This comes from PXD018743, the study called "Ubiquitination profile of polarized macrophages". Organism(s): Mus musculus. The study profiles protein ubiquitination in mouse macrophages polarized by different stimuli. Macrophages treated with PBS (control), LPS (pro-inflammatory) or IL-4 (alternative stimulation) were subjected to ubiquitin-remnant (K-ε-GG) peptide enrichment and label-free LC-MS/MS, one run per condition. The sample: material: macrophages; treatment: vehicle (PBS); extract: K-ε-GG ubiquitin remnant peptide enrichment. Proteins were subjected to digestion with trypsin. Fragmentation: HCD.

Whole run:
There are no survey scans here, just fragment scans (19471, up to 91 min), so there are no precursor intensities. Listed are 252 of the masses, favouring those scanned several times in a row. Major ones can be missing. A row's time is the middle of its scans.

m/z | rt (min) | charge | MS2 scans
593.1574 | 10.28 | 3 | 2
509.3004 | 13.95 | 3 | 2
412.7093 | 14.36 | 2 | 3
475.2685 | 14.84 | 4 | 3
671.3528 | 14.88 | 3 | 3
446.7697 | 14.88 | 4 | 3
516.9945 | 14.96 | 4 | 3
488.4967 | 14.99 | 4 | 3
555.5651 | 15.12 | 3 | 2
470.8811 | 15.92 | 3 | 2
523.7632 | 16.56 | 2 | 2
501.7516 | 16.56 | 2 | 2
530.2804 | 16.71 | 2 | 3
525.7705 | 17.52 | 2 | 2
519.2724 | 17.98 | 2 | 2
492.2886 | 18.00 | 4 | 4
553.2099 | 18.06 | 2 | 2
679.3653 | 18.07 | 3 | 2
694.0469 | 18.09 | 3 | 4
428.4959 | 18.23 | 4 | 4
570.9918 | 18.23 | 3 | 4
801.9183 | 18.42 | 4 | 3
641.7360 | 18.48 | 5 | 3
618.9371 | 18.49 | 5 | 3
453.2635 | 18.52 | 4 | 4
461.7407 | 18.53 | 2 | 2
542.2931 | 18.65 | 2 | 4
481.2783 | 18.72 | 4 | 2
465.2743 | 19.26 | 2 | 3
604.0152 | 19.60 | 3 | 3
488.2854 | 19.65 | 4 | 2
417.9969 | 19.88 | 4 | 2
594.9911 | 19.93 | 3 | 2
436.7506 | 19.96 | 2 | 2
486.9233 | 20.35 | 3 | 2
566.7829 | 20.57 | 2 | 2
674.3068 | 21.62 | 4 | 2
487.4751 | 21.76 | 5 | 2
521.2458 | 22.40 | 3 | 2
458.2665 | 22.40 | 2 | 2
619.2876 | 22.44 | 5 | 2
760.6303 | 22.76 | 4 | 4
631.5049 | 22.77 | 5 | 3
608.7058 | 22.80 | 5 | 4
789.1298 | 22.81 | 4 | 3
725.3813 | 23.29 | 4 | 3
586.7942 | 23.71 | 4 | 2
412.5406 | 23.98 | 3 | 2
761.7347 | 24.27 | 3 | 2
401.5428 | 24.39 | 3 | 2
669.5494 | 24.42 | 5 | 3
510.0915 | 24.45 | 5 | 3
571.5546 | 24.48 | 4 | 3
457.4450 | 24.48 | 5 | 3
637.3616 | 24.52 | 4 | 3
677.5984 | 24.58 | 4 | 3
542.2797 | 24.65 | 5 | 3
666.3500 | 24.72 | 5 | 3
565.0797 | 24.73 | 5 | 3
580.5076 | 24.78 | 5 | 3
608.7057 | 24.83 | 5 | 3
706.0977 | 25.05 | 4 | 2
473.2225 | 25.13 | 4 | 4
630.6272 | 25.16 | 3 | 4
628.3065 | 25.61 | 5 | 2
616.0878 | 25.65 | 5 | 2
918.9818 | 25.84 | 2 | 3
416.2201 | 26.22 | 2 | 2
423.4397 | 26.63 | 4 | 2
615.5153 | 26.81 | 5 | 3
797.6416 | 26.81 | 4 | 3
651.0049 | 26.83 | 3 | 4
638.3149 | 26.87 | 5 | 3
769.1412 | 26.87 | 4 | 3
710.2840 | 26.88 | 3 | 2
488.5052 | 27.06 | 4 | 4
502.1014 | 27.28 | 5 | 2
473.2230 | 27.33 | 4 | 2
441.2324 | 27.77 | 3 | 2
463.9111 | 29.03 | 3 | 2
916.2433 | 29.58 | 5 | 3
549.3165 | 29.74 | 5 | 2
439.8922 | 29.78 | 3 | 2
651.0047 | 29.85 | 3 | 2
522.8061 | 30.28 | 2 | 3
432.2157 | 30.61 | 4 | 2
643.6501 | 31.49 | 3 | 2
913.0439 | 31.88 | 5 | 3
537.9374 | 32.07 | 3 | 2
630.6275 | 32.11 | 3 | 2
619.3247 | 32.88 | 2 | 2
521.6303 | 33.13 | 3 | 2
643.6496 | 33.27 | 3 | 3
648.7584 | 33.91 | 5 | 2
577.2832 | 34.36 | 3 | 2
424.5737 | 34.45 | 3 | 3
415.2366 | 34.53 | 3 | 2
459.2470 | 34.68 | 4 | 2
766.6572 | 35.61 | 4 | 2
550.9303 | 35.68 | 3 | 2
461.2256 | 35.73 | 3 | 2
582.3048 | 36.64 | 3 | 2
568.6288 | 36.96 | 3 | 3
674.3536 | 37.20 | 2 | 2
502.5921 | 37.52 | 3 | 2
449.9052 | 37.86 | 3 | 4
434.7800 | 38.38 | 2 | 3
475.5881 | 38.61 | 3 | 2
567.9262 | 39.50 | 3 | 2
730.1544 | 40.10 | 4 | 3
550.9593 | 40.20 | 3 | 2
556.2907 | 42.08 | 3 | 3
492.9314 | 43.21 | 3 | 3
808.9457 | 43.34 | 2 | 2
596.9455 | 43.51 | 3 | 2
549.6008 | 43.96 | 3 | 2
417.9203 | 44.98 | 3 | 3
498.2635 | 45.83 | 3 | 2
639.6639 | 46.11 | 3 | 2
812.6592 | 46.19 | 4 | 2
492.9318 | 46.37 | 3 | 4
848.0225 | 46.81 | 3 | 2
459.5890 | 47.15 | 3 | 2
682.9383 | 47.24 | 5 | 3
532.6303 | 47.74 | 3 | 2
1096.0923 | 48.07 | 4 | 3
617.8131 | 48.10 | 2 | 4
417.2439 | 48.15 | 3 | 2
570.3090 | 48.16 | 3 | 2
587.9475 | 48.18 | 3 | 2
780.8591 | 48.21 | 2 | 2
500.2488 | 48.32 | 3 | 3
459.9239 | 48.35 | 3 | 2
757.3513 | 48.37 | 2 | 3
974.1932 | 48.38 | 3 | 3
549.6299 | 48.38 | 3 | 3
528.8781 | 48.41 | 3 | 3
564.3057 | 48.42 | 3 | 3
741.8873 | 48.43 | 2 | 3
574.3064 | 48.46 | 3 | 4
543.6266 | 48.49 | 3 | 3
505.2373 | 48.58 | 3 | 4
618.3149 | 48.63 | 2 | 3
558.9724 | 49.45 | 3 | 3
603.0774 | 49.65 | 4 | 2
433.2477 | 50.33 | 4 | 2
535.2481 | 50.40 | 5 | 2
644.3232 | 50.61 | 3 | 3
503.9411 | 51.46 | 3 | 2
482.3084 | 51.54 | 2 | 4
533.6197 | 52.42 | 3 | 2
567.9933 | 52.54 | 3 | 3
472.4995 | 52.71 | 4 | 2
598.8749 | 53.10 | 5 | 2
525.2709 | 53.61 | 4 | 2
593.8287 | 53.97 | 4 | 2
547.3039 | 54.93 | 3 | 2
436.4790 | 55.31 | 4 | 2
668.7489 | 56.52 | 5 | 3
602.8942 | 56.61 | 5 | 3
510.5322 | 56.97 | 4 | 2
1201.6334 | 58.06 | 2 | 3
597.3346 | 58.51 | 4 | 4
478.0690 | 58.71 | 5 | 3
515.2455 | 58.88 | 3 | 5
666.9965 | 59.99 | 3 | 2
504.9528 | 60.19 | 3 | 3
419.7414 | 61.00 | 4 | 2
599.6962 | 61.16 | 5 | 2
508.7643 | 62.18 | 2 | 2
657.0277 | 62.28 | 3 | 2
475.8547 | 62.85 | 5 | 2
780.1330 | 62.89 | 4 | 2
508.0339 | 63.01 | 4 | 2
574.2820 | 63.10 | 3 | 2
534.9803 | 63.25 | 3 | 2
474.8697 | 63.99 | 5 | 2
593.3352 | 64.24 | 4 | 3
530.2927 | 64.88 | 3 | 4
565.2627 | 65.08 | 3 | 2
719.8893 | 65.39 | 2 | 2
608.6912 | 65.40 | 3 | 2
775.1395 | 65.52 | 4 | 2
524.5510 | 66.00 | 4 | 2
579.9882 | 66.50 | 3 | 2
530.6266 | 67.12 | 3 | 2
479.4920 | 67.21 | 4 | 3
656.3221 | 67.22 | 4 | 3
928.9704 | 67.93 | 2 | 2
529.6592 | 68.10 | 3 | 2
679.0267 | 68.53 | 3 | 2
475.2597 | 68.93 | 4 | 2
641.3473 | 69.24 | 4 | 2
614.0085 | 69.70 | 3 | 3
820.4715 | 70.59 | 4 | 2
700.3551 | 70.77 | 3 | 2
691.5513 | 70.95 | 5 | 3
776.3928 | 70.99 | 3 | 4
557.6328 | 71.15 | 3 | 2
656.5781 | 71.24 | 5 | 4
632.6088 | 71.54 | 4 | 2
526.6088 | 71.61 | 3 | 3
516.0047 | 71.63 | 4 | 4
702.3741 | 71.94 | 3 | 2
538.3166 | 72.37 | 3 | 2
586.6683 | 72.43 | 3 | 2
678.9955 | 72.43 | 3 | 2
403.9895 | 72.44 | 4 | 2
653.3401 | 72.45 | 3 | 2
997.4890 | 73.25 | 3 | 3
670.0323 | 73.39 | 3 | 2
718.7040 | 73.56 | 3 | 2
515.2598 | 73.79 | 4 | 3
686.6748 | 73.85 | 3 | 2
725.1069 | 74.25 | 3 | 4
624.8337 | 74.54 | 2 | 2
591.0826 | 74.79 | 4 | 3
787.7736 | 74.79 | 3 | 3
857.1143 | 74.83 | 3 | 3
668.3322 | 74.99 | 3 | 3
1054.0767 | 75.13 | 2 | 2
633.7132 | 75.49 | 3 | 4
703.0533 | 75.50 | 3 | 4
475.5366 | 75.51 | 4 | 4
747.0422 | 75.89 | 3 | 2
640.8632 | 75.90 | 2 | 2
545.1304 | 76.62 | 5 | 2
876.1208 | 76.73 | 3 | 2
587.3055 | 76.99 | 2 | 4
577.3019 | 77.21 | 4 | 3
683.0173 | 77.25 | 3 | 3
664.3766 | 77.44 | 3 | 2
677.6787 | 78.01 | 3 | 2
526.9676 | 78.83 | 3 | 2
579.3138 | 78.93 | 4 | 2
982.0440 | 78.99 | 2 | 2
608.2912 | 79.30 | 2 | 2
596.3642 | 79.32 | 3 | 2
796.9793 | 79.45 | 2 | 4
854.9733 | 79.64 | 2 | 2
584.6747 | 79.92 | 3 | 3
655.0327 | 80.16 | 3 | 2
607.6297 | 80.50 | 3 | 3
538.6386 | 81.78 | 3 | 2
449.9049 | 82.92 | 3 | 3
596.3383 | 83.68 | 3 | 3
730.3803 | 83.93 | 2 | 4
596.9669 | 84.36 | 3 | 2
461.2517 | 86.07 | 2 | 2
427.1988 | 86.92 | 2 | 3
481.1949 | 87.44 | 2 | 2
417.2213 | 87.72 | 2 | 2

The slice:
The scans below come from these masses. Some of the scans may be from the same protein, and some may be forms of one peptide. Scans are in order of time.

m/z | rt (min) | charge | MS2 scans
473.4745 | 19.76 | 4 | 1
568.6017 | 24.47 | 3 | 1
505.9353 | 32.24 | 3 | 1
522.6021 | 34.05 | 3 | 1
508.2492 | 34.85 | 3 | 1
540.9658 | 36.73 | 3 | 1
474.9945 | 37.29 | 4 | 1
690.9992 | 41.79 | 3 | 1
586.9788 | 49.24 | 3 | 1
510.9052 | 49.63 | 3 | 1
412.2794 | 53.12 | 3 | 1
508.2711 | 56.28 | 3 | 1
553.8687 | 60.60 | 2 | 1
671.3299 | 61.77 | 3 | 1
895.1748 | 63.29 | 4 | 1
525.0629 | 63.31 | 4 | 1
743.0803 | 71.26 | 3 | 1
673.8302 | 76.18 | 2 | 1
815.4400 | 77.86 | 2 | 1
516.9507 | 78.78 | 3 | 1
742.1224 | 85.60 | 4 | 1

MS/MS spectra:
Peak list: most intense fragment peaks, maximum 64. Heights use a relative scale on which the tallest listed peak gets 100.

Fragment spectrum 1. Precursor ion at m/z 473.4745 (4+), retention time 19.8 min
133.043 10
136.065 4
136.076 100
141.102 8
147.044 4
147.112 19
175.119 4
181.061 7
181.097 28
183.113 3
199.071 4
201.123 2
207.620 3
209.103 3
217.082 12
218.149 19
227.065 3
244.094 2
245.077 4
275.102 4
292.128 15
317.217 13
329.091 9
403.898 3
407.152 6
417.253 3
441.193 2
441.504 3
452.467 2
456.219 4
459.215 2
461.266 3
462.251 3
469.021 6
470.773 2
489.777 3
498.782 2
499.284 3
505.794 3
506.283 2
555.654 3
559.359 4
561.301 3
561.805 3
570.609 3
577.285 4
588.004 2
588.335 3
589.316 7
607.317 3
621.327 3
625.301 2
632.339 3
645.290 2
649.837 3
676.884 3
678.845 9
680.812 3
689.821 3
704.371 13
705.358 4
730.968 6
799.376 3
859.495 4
Candidate: YQDEC[+57.0215]QAHTQAK[+114.0429]VAK
How sure: almost certain, 99%
Protein: Ubinuclein-1 (Ubn1, Q4G0F8)
Identified fragments:
133.043 → Imm-C(cam)
136.076 → Imm-Y
147.112 → y1
201.123 → y2-NH3
209.103 → int. AH
217.082 → int. DE-CO
218.149 → y2
227.065 → int. DE-H2O
244.094 → int. QD
245.077 → int. DE
275.102 → b2-NH3
292.128 → b2
317.217 → y3
407.152 → b3
489.777 → y8-H2O^2
498.782 → y8^2
499.284 → y8^2 M+1
559.359 → y4
859.495 → y7

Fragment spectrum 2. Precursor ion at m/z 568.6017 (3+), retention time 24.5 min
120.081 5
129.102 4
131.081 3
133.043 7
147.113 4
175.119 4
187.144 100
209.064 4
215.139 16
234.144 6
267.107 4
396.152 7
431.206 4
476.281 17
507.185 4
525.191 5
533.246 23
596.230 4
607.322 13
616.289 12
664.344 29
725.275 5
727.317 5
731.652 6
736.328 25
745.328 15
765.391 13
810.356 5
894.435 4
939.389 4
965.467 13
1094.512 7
Candidate: TLEEHEAETGMK[+114.0429]SK
How sure: almost certain, 99%
Protein: Homeodomain-interacting protein kinase 3 (Hipk3, Q9ERH7)
Identified fragments:
129.102 → y1-H2O
147.113 → y1
187.144 → a2
215.139 → b2
234.144 → y2
267.107 → int. EH
396.152 → int. EEH
431.206 → int. GMK[+114.0429]
476.281 → y3
525.191 → int. EEHE
607.322 → y4
616.289 → y10^2
664.344 → y5
727.317 → b12-NH3^2
736.328 → y12-H2O^2
745.328 → y12^2
765.391 → y6
810.356 → b7
894.435 → y7
965.467 → y8
1094.512 → y9

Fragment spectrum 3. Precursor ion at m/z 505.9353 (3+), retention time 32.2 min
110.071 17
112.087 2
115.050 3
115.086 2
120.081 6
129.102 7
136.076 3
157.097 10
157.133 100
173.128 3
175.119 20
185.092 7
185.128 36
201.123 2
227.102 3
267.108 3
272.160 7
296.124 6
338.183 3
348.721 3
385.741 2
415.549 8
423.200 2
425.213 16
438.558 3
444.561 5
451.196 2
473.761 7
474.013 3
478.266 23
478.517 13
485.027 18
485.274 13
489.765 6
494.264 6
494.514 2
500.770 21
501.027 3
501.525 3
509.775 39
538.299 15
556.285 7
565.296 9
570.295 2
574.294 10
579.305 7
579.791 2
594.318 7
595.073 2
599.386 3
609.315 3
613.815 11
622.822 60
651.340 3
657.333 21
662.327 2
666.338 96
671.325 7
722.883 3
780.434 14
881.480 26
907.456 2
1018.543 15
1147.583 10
Candidate: no reliable match

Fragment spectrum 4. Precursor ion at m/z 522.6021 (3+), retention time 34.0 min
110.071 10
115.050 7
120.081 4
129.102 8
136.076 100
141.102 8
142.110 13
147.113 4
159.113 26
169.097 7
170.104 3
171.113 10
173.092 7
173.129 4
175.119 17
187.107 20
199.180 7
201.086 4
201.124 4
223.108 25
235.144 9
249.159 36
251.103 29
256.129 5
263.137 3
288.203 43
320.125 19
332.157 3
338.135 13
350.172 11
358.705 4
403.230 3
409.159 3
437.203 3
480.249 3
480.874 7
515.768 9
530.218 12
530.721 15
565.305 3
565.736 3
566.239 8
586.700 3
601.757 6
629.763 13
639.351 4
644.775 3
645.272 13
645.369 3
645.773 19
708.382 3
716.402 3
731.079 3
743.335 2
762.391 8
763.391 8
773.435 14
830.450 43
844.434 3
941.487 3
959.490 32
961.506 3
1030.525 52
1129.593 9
Candidate: VSSYVAEGGAK[+114.0429]DIR
How sure: almost certain, 99%
Protein: Aldehyde dehydrogenase family 16 member A1 (Aldh16a1, Q571I9)
Identified fragments:
115.050 → int. GG
136.076 → Imm-Y
159.113 → a2
169.097 → b2-H2O
171.113 → int. VA
173.092 → int. AE-CO
175.119 → y1
187.107 → b2
201.086 → int. AE
223.108 → int. SY-CO
235.144 → int. YV-CO
251.103 → int. SY
256.129 → b3-H2O
263.137 → int. YV
288.203 → y2
320.125 → int. SSY-H2O
332.157 → int. SYV-H2O
338.135 → int. SSY
350.172 → int. SYV
358.705 → y5^2
403.230 → y3
437.203 → b4
480.249 → y8^2
515.768 → y9^2
565.305 → y10^2
645.369 → y4
716.402 → y5
773.435 → y6
830.450 → y7
941.487 → y8-H2O
959.490 → y8
1030.525 → y9
1129.593 → y10

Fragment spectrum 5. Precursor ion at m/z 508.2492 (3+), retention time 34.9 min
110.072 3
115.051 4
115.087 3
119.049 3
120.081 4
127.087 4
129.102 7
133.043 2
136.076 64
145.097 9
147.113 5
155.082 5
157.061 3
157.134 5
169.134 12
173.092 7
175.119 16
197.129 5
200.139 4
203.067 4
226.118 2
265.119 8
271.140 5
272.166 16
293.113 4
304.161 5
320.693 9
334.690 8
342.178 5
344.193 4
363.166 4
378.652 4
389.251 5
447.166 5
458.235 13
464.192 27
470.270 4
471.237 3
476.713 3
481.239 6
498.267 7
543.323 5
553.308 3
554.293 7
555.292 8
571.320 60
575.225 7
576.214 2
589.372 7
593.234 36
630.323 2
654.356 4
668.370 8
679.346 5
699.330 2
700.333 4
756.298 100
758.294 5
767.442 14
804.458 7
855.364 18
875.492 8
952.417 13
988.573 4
Candidate: TK[+114.0429]NIPVYEC[+57.0215]ER
How sure: almost certain, 99%
Protein: Interferon-inducible double-stranded RNA-dependent protein kinase activator A (Prkra, Q9WTX2)
Identified fragments:
133.043 → Imm-C(cam)
136.076 → Imm-Y
169.134 → int. PV-CO
175.119 → y1
197.129 → int. PV
265.119 → int. YE-CO
293.113 → int. YE
304.161 → y2
334.690 → b5^2
344.193 → b2
378.652 → y5^2
447.166 → y3-NH3
458.235 → b3
464.192 → y3
470.270 → int. K[+114.0429]NI
476.713 → y7^2
543.323 → a4
553.308 → b4-H2O
554.293 → b4-NH3
571.320 → b4
575.225 → y4-H2O
593.234 → y4
668.370 → b5
756.298 → y5
767.442 → b6
855.364 → y6
952.417 → y7

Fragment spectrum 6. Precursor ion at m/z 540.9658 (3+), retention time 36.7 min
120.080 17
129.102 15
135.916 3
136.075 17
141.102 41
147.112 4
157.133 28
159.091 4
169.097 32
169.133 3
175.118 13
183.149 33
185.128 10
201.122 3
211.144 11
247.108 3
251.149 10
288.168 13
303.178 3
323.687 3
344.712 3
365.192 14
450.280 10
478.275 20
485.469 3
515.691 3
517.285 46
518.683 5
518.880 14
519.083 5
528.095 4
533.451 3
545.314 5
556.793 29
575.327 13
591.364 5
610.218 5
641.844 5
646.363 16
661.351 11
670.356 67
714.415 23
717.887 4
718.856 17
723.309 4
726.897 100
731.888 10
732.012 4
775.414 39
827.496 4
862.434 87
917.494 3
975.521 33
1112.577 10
Candidate: APLGGIHISETK[+114.0429]QR
How sure: almost certain, 99%
Protein: Disco-interacting protein 2 homolog A (Dip2a, Q8BWT5)
Identified fragments:
141.102 → a2
169.097 → b2
175.118 → y1
183.149 → int. PL-CO
201.122 → int. IS
211.144 → int. PL
251.149 → int. IH
303.178 → y2
323.687 → b7^2
365.192 → int. GGIH
517.285 → y13^3
545.314 → y3
556.793 → y8^2
575.327 → int. PLGGIH
641.844 → y10^2
646.363 → b7
661.351 → y11-H2O^2
670.356 → y11^2
717.887 → y12-H2O^2
726.897 → y12^2
862.434 → y6
975.521 → b10
1112.577 → y8

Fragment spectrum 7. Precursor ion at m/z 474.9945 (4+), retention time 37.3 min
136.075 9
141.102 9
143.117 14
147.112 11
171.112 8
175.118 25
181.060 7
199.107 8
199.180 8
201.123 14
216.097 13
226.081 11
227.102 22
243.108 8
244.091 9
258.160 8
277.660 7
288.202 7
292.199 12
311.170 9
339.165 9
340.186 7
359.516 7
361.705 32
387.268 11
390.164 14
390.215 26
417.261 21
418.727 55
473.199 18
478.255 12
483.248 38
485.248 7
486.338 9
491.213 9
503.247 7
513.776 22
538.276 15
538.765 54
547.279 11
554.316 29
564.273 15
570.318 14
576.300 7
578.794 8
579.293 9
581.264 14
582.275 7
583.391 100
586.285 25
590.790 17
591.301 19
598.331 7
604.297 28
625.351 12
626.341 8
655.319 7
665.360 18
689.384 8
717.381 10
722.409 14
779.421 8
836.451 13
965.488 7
Candidate: LPEYTLSQEGGPAHK[+114.0429]R
How sure: almost certain, 99%
Protein: Interferon-inducible double-stranded RNA-dependent protein kinase activator A (Prkra, Q9WTX2)
Identified fragments:
136.075 → Imm-Y
175.118 → y1
199.107 → int. PE-CO
201.123 → int. LS
216.097 → int. SQ
226.081 → int. EGG-H2O
227.102 → int. PE
244.091 → int. EGG
277.660 → y3^2
340.186 → b3
361.705 → y5^2
390.164 → int. PEY
390.215 → y6^2
417.261 → y2
418.727 → y7^2
483.248 → y8^2
491.213 → int. PEYT
503.247 → b4
538.276 → y9-H2O^2
538.765 → y9-NH3^2
547.279 → y9^2
554.316 → y3
576.300 → a5
582.275 → y10-NH3^2
586.285 → b5-H2O
590.790 → y10^2
604.297 → b5
625.351 → y4
689.384 → a6
717.381 → b6
722.409 → y5
779.421 → y6
836.451 → y7
965.488 → y8

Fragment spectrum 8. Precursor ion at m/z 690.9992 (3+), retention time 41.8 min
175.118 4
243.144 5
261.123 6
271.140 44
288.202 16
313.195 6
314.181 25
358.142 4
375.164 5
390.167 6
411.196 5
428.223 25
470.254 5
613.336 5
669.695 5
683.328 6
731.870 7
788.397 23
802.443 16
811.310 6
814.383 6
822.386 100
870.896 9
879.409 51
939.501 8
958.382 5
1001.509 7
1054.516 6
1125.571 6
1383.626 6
Candidate: AK[+114.0429]NPYEEADHNSLAEIR
How sure: almost certain, 99%
Protein: Alpha-1,6-mannosylglycoprotein 6-beta-N-acetylglucosaminyltransferase A (Mgat5, Q8R4G6)
Identified fragments:
175.118 → y1
261.123 → int. PY
288.202 → y2
314.181 → b2
375.164 → int. NPY
390.167 → int. PYE
411.196 → b3-NH3
428.223 → b3
470.254 → y8^2
683.328 → y12-H2O^2
802.443 → y7
822.386 → y14^2
870.896 → y15-NH3^2
879.409 → y15^2
939.501 → y8
1054.516 → y9
1125.571 → y10
1383.626 → y12

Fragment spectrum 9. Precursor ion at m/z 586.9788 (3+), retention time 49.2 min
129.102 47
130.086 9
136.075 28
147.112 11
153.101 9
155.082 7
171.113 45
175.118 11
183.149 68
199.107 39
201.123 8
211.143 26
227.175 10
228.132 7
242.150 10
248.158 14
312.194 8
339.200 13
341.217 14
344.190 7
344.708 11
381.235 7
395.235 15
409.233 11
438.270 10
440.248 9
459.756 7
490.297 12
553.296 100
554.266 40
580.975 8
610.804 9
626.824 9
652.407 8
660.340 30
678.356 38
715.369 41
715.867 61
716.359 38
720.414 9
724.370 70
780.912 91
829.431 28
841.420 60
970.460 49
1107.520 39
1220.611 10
Candidate: TPIQVLHEYGMK[+114.0429]TK
How sure: almost certain, 99%
Protein: Interferon-inducible double-stranded RNA-dependent protein kinase activator A (Prkra, Q9WTX2)
Identified fragments:
129.102 → y1-H2O
130.086 → y1-NH3
136.075 → Imm-Y
147.112 → y1
171.113 → a2
183.149 → int. PI-CO
199.107 → b2
211.143 → int. PI
228.132 → int. QV
242.150 → int. IQ
248.158 → y2
312.194 → b3
339.200 → int. PIQ
341.217 → int. IQV
344.190 → int. K[+114.0429]T
395.235 → b7^2
438.270 → int. PIQV
440.248 → b4
459.756 → b8^2
490.297 → y3
553.296 → y13^3
554.266 → y8^2
580.975 → parent-H2O^3
610.804 → y9^2
652.407 → b6
660.340 → y10^2
678.356 → y5
715.369 → y11-H2O^2
715.867 → y11-NH3^2
724.370 → y11^2
780.912 → y12^2
829.431 → y13^2
841.420 → y6
970.460 → y7
1107.520 → y8
1220.611 → y9

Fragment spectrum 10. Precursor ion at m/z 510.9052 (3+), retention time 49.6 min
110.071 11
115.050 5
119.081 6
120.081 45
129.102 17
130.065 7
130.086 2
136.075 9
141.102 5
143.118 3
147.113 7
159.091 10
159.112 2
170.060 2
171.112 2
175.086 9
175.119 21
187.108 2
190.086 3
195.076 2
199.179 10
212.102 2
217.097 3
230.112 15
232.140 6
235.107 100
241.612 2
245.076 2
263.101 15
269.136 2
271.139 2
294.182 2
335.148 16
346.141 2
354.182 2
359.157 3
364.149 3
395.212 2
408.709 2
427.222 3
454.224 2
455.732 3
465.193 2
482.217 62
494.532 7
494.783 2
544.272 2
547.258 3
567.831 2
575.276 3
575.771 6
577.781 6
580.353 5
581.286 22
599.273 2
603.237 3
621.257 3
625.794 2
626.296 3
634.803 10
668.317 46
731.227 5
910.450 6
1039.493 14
Candidate: DFTQEK[+114.0429]SVFC[+57.0215]R
How sure: almost certain, 99%
Protein: Period circadian protein homolog 1 (Per1, O35973)
Identified fragments:
120.081 → Imm-F
159.112 → int. SV-CO
175.119 → y1
187.108 → int. SV
212.102 → int. TQ-H2O
230.112 → int. TQ
235.107 → a2
241.612 → y3^2
263.101 → b2
335.148 → y2
346.141 → b3-H2O
359.157 → int. TQE
364.149 → b3
455.732 → y6^2
465.193 → y3-NH3
482.217 → y3
575.276 → y8-H2O^2
575.771 → y8-NH3^2
581.286 → y4
603.237 → b5-H2O
621.257 → b5
625.794 → y9-H2O^2
626.296 → y9-NH3^2
634.803 → y9^2
668.317 → y5
910.450 → y6
1039.493 → y7

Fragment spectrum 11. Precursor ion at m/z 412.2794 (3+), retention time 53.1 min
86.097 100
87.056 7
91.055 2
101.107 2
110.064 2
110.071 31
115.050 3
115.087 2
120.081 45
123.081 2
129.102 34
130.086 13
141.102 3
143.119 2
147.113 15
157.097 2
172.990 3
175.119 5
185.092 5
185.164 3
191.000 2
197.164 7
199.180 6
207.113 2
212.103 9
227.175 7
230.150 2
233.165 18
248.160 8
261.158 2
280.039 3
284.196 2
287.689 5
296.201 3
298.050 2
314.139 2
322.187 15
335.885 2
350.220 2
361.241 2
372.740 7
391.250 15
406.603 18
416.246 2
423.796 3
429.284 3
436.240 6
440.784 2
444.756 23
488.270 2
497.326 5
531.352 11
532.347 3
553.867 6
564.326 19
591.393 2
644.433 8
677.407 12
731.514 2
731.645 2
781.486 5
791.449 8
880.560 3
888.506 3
Candidate: KILVHLGLLTK
How sure: almost certain, 99%
Protein: Alpha-1,6-mannosylglycoprotein 6-beta-N-acetylglucosaminyltransferase A (Mgat5, Q8R4G6)
Identified fragments:
86.097 → Imm-L/I
101.107 → a1
110.071 → Imm-H
129.102 → y1-H2O
130.086 → y1-NH3
147.113 → y1
199.180 → int. IL-CO
227.175 → int. IL
230.150 → y2-H2O
248.160 → y2
284.196 → int. LGL
287.689 → b5-NH3^2
296.201 → b5^2
350.220 → int. LVH
361.241 → y3
372.740 → b7-NH3^2
391.250 → y7^2
406.603 → parent-NH3^3
429.284 → b8-NH3^2
440.784 → y8^2
497.326 → y9^2
531.352 → y5
553.867 → y10^2
591.393 → b5
644.433 → y6
781.486 → y7
880.560 → y8

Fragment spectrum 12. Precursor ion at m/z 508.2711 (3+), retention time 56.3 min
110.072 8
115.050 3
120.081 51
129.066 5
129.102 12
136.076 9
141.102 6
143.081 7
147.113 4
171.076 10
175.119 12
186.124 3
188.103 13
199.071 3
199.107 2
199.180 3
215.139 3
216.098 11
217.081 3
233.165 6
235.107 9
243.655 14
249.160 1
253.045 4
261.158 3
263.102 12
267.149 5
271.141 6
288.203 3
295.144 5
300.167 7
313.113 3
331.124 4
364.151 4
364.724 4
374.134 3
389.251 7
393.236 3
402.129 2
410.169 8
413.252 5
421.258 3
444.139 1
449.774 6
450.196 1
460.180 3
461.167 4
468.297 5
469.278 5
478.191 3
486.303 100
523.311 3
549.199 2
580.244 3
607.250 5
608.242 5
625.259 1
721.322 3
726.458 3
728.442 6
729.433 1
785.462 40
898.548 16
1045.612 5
Candidate: NTDFFIGK[+114.0429]PTLR
How sure: almost certain, 99%
Protein: Alpha-1,6-mannosylglycoprotein 6-beta-N-acetylglucosaminyltransferase A (Mgat5, Q8R4G6)
Identified fragments:
120.081 → Imm-F
175.119 → y1
186.124 → y3-H2O^2
188.103 → a2
199.071 → b2-NH3
199.107 → int. PT
215.139 → int. TL
216.098 → b2
217.081 → int. TD
233.165 → int. FI-CO
235.107 → int. DF-CO
243.655 → y4^2
261.158 → int. FI
263.102 → int. DF
267.149 → int. FF-CO
288.203 → y2
295.144 → int. FF
300.167 → int. GK[+114.0429]
313.113 → b3-H2O
331.124 → b3
364.151 → int. TDF
364.724 → y5^2
389.251 → y3
393.236 → y6^2
410.169 → int. DFF
413.252 → int. IGK[+114.0429]
449.774 → y7^2
450.196 → a4
460.180 → b4-H2O
461.167 → b4-NH3
468.297 → y4-H2O
469.278 → y4-NH3
478.191 → b4
486.303 → y4
523.311 → y8^2
607.250 → b5-H2O
625.259 → b5
721.322 → b6-NH3
728.442 → y5
785.462 → y6
898.548 → y7
1045.612 → y8

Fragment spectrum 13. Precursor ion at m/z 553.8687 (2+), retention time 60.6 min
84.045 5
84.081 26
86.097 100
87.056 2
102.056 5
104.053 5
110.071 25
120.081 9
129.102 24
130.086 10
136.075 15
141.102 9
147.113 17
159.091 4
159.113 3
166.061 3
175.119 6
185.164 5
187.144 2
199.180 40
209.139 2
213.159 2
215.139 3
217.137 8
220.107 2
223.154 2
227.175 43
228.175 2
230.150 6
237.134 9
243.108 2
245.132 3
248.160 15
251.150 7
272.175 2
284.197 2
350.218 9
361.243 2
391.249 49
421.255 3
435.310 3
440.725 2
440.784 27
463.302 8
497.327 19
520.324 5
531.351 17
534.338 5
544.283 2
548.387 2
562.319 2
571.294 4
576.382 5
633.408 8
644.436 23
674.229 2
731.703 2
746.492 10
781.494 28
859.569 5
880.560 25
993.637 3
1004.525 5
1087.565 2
Compared with scan 11, this peptide measures about 128.09 Da lighter. Recurring here: that scan's y3, y5, y6, y7, y7^2, y8, y8^2 and y9^2. Moved by the same mass: that scan's b5 to 463.302 (b4 here).
Candidate: ILVHLGLLTK
How sure: almost certain, 99%
Protein: Alpha-1,6-mannosylglycoprotein 6-beta-N-acetylglucosaminyltransferase A (Mgat5, Q8R4G6)
Identified fragments:
84.081 → Imm-K-NH3
86.097 → Imm-L/I
110.071 → Imm-H
129.102 → y1-H2O
130.086 → y1-NH3
147.113 → y1
185.164 → int. LV-CO
187.144 → int. LT-CO
199.180 → a2
209.139 → int. VH-CO
213.159 → int. LV
215.139 → int. LT
223.154 → int. HL-CO
227.175 → b2
230.150 → y2-H2O
237.134 → int. VH
248.160 → y2
251.150 → int. HL
284.197 → int. LGL
350.218 → int. LVH
361.243 → y3
391.249 → y7^2
421.255 → int. HLGL
435.310 → a4
440.784 → y8^2
463.302 → b4
497.327 → y9^2
531.351 → y5
548.387 → a5
576.382 → b5
633.408 → b6
644.436 → y6
746.492 → b7
781.494 → y7
859.569 → b8
880.560 → y8
993.637 → y9

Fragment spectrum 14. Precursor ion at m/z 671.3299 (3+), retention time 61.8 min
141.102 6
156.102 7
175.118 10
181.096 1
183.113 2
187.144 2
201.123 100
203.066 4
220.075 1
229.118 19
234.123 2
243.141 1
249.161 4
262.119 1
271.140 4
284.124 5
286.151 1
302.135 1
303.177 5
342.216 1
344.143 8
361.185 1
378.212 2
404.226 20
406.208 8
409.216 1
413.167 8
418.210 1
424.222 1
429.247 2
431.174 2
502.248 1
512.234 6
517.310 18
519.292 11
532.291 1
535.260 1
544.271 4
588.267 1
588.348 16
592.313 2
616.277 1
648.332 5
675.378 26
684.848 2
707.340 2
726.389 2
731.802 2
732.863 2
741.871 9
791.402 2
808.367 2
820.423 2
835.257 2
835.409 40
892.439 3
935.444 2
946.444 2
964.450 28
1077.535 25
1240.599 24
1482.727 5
Candidate: DIDSVK[+114.0429]YLEC[+57.0215]SALTQR
How sure: almost certain, 99%
Protein: Ras-related C3 botulinum toxin substrate 2 (Rac2, Q05144)
Identified fragments:
175.118 → y1
201.123 → a2
203.066 → int. DS
229.118 → b2
284.124 → int. DSV-H2O
286.151 → y2-NH3
302.135 → int. DSV
303.177 → y2
342.216 → int. VK[+114.0429]
344.143 → b3
378.212 → int. K[+114.0429]Y-CO
404.226 → y3
406.208 → int. K[+114.0429]Y
413.167 → b4-H2O
418.210 → y7^2
429.247 → int. SVK[+114.0429]
431.174 → b4
512.234 → b5-H2O
517.310 → y4
519.292 → int. K[+114.0429]YL
544.271 → int. DSVK[+114.0429]
588.348 → y5
648.332 → int. K[+114.0429]YLE
675.378 → y6
732.863 → y11-H2O^2
741.871 → y11^2
791.402 → y12^2
835.409 → y7
892.439 → y14^2
935.444 → b7
946.444 → y8-H2O
964.450 → y8
1077.535 → y9
1240.599 → y10
1482.727 → y11

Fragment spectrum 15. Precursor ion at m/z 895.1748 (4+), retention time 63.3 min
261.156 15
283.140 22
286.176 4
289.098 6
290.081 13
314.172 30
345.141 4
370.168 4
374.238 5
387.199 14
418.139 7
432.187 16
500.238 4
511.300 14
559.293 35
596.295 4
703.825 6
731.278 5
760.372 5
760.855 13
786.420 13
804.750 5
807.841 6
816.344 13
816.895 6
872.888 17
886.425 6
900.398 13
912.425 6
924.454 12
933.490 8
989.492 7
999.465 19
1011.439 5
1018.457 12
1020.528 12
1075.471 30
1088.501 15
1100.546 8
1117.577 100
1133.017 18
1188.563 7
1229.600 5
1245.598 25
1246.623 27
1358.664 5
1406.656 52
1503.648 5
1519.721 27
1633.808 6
Candidate: LAEPGQSC[+57.0215]K[+114.0429]QVC[+57.0215]QESQLIC[+57.0215]EPSFFQHLNK at M+1
How sure: almost certain, 98%
Protein: Alpha-1,6-mannosylglycoprotein 6-beta-N-acetylglucosaminyltransferase A (Mgat5, Q8R4G6)
Identified fragments:
261.156 → y2
283.140 → int. PGQ
286.176 → a3
289.098 → int. C[+57.0215]Q
290.081 → int. C[+57.0215]E
314.172 → b3
345.141 → int. QES
370.168 → int. PGQS
374.238 → y3
418.139 → int. C[+57.0215]QE
511.300 → y4
559.293 → y9^2
596.295 → b6
703.825 → y11^2
760.372 → y12^2
786.420 → y6
900.398 → b15-NH3^2
924.454 → y15^2
933.490 → y7
1020.528 → y8
1088.501 → y26^3
1100.546 → y9-NH3
1117.577 → y9
1133.017 → y18^2
1229.600 → y10-NH3
1246.623 → y10
1358.664 → y21-H2O^2
1406.656 → y11
1519.721 → y12

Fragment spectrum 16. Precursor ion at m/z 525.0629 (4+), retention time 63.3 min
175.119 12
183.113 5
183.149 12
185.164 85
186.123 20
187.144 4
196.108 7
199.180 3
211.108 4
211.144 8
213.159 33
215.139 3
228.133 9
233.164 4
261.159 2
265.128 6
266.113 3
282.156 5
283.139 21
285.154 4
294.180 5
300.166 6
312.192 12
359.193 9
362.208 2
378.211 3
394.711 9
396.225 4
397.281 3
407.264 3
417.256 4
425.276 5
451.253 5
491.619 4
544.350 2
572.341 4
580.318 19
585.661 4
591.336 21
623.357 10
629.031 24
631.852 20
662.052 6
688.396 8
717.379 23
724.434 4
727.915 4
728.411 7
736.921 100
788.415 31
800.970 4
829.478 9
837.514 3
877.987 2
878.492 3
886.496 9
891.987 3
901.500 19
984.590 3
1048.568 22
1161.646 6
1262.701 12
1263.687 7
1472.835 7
Candidate: RKPGVSPLLASPSYIRSLR
How sure: about even, 40%
Protein: Palladin (Palld, Q9ET54), if the peptide is right
Identified fragments:
175.119 → y1
183.113 → b3-NH3^2
261.159 → b5-NH3^2
491.619 → y13^3
631.852 → y11^2
688.396 → y12^2
727.915 → y13-H2O^2
728.411 → y13-NH3^2
736.921 → y13^2
1262.701 → y11
1472.835 → y13

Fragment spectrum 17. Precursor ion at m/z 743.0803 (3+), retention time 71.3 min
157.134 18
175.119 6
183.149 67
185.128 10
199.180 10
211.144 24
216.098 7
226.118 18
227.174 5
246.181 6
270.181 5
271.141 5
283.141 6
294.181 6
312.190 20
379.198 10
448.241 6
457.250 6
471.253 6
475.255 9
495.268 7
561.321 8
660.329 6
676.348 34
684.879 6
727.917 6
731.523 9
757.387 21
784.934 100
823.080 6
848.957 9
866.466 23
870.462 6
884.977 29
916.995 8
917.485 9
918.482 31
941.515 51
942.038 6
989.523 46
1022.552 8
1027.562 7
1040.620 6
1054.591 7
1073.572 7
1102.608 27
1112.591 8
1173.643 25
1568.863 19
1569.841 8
Candidate: LAPITYPQGLALAK[+114.0429]DIDSVK
How sure: almost certain, 99%
Protein: Ras-related C3 botulinum toxin substrate 2 (Rac2, Q05144)
Identified fragments:
157.134 → a2
183.149 → int. PI-CO
185.128 → b2
211.144 → int. PI
226.118 → int. PQ
246.181 → y2
283.141 → int. PQG
294.181 → int. PIT-H2O
312.190 → int. PIT
448.241 → y4
471.253 → int. K[+114.0429]DI
475.255 → int. PITY
495.268 → y8^2
561.321 → y5
676.348 → y6
784.934 → y14^2
866.466 → y15^2
916.995 → y16^2
918.482 → y7
941.515 → b9
989.523 → y8
1054.591 → b10
1102.608 → y9
1173.643 → y10
1568.863 → y14

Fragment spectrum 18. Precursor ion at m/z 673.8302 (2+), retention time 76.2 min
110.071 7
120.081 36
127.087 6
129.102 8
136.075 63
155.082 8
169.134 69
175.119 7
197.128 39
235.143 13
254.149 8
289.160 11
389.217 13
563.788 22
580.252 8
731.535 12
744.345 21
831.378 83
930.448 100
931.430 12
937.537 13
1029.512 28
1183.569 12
Candidate: YGPVVSFW[+31.9898]FGR
How sure: highly likely, 85%
Protein: Cytochrome P450 20A1 (Cyp20a1, Q8BKE6)
Identified fragments:
120.081 → Imm-F
127.087 → int. GP-CO
136.075 → Imm-Y
155.082 → int. GP
169.134 → int. PV-CO
175.119 → y1
197.128 → int. PV
254.149 → int. GPV
563.788 → y9^2
580.252 → y4-NH3
744.345 → y5
831.378 → y6
930.448 → y7
1029.512 → y8

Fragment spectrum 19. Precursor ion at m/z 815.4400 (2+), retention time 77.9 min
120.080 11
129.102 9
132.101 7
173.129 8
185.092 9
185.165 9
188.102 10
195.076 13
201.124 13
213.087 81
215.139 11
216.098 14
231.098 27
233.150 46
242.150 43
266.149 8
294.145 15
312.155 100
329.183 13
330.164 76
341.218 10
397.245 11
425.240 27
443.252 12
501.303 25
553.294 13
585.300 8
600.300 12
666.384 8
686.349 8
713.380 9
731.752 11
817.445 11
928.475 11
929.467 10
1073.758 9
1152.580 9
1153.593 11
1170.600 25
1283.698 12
Candidate: ETVLQLEK[+114.0429]DLNTL
How sure: almost certain, 99%
Protein: Centromere protein H (Cenph, Q9QYM8)
Identified fragments:
132.101 → y1
173.129 → int. TV-CO
188.102 → int. NT-CO
201.124 → int. TV
213.087 → b2-H2O
215.139 → y2-H2O
216.098 → int. NT
231.098 → b2
233.150 → y2
242.150 → int. LQ
312.155 → b3-H2O
329.183 → y3-H2O
330.164 → b3
341.218 → int. VLQ
425.240 → b4-H2O
443.252 → b4
553.294 → b5-H2O
585.300 → int. K[+114.0429]DLN
600.300 → int. LEK[+114.0429]D
666.384 → b6-H2O
817.445 → y6
928.475 → y7-H2O
929.467 → y7-NH3
1152.580 → b9-H2O
1153.593 → b9-NH3
1170.600 → b9
1283.698 → b10

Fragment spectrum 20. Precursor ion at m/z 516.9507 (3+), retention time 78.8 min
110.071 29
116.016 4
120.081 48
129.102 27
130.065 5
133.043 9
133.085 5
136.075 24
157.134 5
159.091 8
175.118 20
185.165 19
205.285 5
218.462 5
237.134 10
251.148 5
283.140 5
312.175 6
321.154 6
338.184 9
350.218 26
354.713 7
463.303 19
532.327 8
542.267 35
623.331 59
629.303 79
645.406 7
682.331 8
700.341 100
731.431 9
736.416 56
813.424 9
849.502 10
Candidate: VHLLC[+57.0215]LLASGFYR
How sure: almost certain, 99%
Protein: DNA repair protein complementing XP-C cells homolog (Xpc, P51612)
Identified fragments:
110.071 → Imm-H
120.081 → Imm-F
133.043 → Imm-C(cam)
136.075 → Imm-Y
175.118 → y1
237.134 → b2
251.148 → int. HL
321.154 → y2-NH3
338.184 → y2
350.218 → b3
463.303 → b4
542.267 → y4
623.331 → b5
629.303 → y5
682.331 → y6-H2O
700.341 → y6
736.416 → b6
813.424 → y7
849.502 → b7

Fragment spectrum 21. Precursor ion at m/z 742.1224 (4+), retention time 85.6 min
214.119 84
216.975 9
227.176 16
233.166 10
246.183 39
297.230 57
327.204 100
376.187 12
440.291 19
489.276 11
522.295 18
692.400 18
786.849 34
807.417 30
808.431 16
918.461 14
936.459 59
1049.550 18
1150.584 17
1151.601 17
Candidate: unknown

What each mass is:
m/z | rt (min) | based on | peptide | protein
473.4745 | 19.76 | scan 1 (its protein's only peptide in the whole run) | YQDEC[+57.0215]QAHTQAK[+114.0429]VAK | Ubn1 (rests on one peptide)
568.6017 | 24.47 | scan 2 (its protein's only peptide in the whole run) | TLEEHEAETGMK[+114.0429]SK | Hipk3 (rests on one peptide)
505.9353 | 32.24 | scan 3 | not assigned | -
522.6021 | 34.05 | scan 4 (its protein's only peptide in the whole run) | VSSYVAEGGAK[+114.0429]DIR | Aldh16a1 (rests on one peptide)
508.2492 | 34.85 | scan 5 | TK[+114.0429]NIPVYEC[+57.0215]ER | Prkra
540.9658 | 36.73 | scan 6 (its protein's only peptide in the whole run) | APLGGIHISETK[+114.0429]QR | Dip2a (rests on one peptide)
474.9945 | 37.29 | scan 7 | LPEYTLSQEGGPAHK[+114.0429]R | Prkra
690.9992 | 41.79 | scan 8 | AK[+114.0429]NPYEEADHNSLAEIR | Mgat5
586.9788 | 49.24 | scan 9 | TPIQVLHEYGMK[+114.0429]TK | Prkra
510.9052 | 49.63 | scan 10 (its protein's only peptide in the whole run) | DFTQEK[+114.0429]SVFC[+57.0215]R | Per1 (rests on one peptide)
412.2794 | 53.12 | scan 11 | KILVHLGLLTK | Mgat5
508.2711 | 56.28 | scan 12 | NTDFFIGK[+114.0429]PTLR | Mgat5
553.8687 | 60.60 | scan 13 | ILVHLGLLTK | Mgat5
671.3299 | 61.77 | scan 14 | DIDSVK[+114.0429]YLEC[+57.0215]SALTQR | Rac2
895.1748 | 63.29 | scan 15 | LAEPGQSC[+57.0215]K[+114.0429]QVC[+57.0215]QESQLIC[+57.0215]EPSFFQHLNK at M+1 | Mgat5
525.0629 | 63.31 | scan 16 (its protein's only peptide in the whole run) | RKPGVSPLLASPSYIRSLR (only a guess) | Palld, if the peptide is right (rests on one peptide)
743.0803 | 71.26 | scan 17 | LAPITYPQGLALAK[+114.0429]DIDSVK | Rac2
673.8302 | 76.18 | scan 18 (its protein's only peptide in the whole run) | YGPVVSFW[+31.9898]FGR | Cyp20a1 (rests on one peptide)
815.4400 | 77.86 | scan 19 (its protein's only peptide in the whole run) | ETVLQLEK[+114.0429]DLNTL | Cenph (rests on one peptide)
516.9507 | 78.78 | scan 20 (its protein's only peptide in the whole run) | VHLLC[+57.0215]LLASGFYR | Xpc (rests on one peptide)
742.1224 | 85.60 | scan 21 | not assigned | -

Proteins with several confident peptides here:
- Scans 5, 7 and 9: 3 peptides of Interferon-inducible double-stranded RNA-dependent protein kinase activator A (Prkra, Q9WTX2). These scans cover residues 34-56 and 142-157 of its 313 residues.
- Scans 8, 11, 12, 13 and 15: 5 peptides of Alpha-1,6-mannosylglycoprotein 6-beta-N-acetylglucosaminyltransferase A (Mgat5, Q8R4G6). These scans cover residues 202-218, 268-278, 546-557 and 641-669 of its 740 residues.
- Scans 14 and 17: 2 peptides of Ras-related C3 botulinum toxin substrate 2 (Rac2, Q05144). These scans cover residues 134-163 of its 192 residues.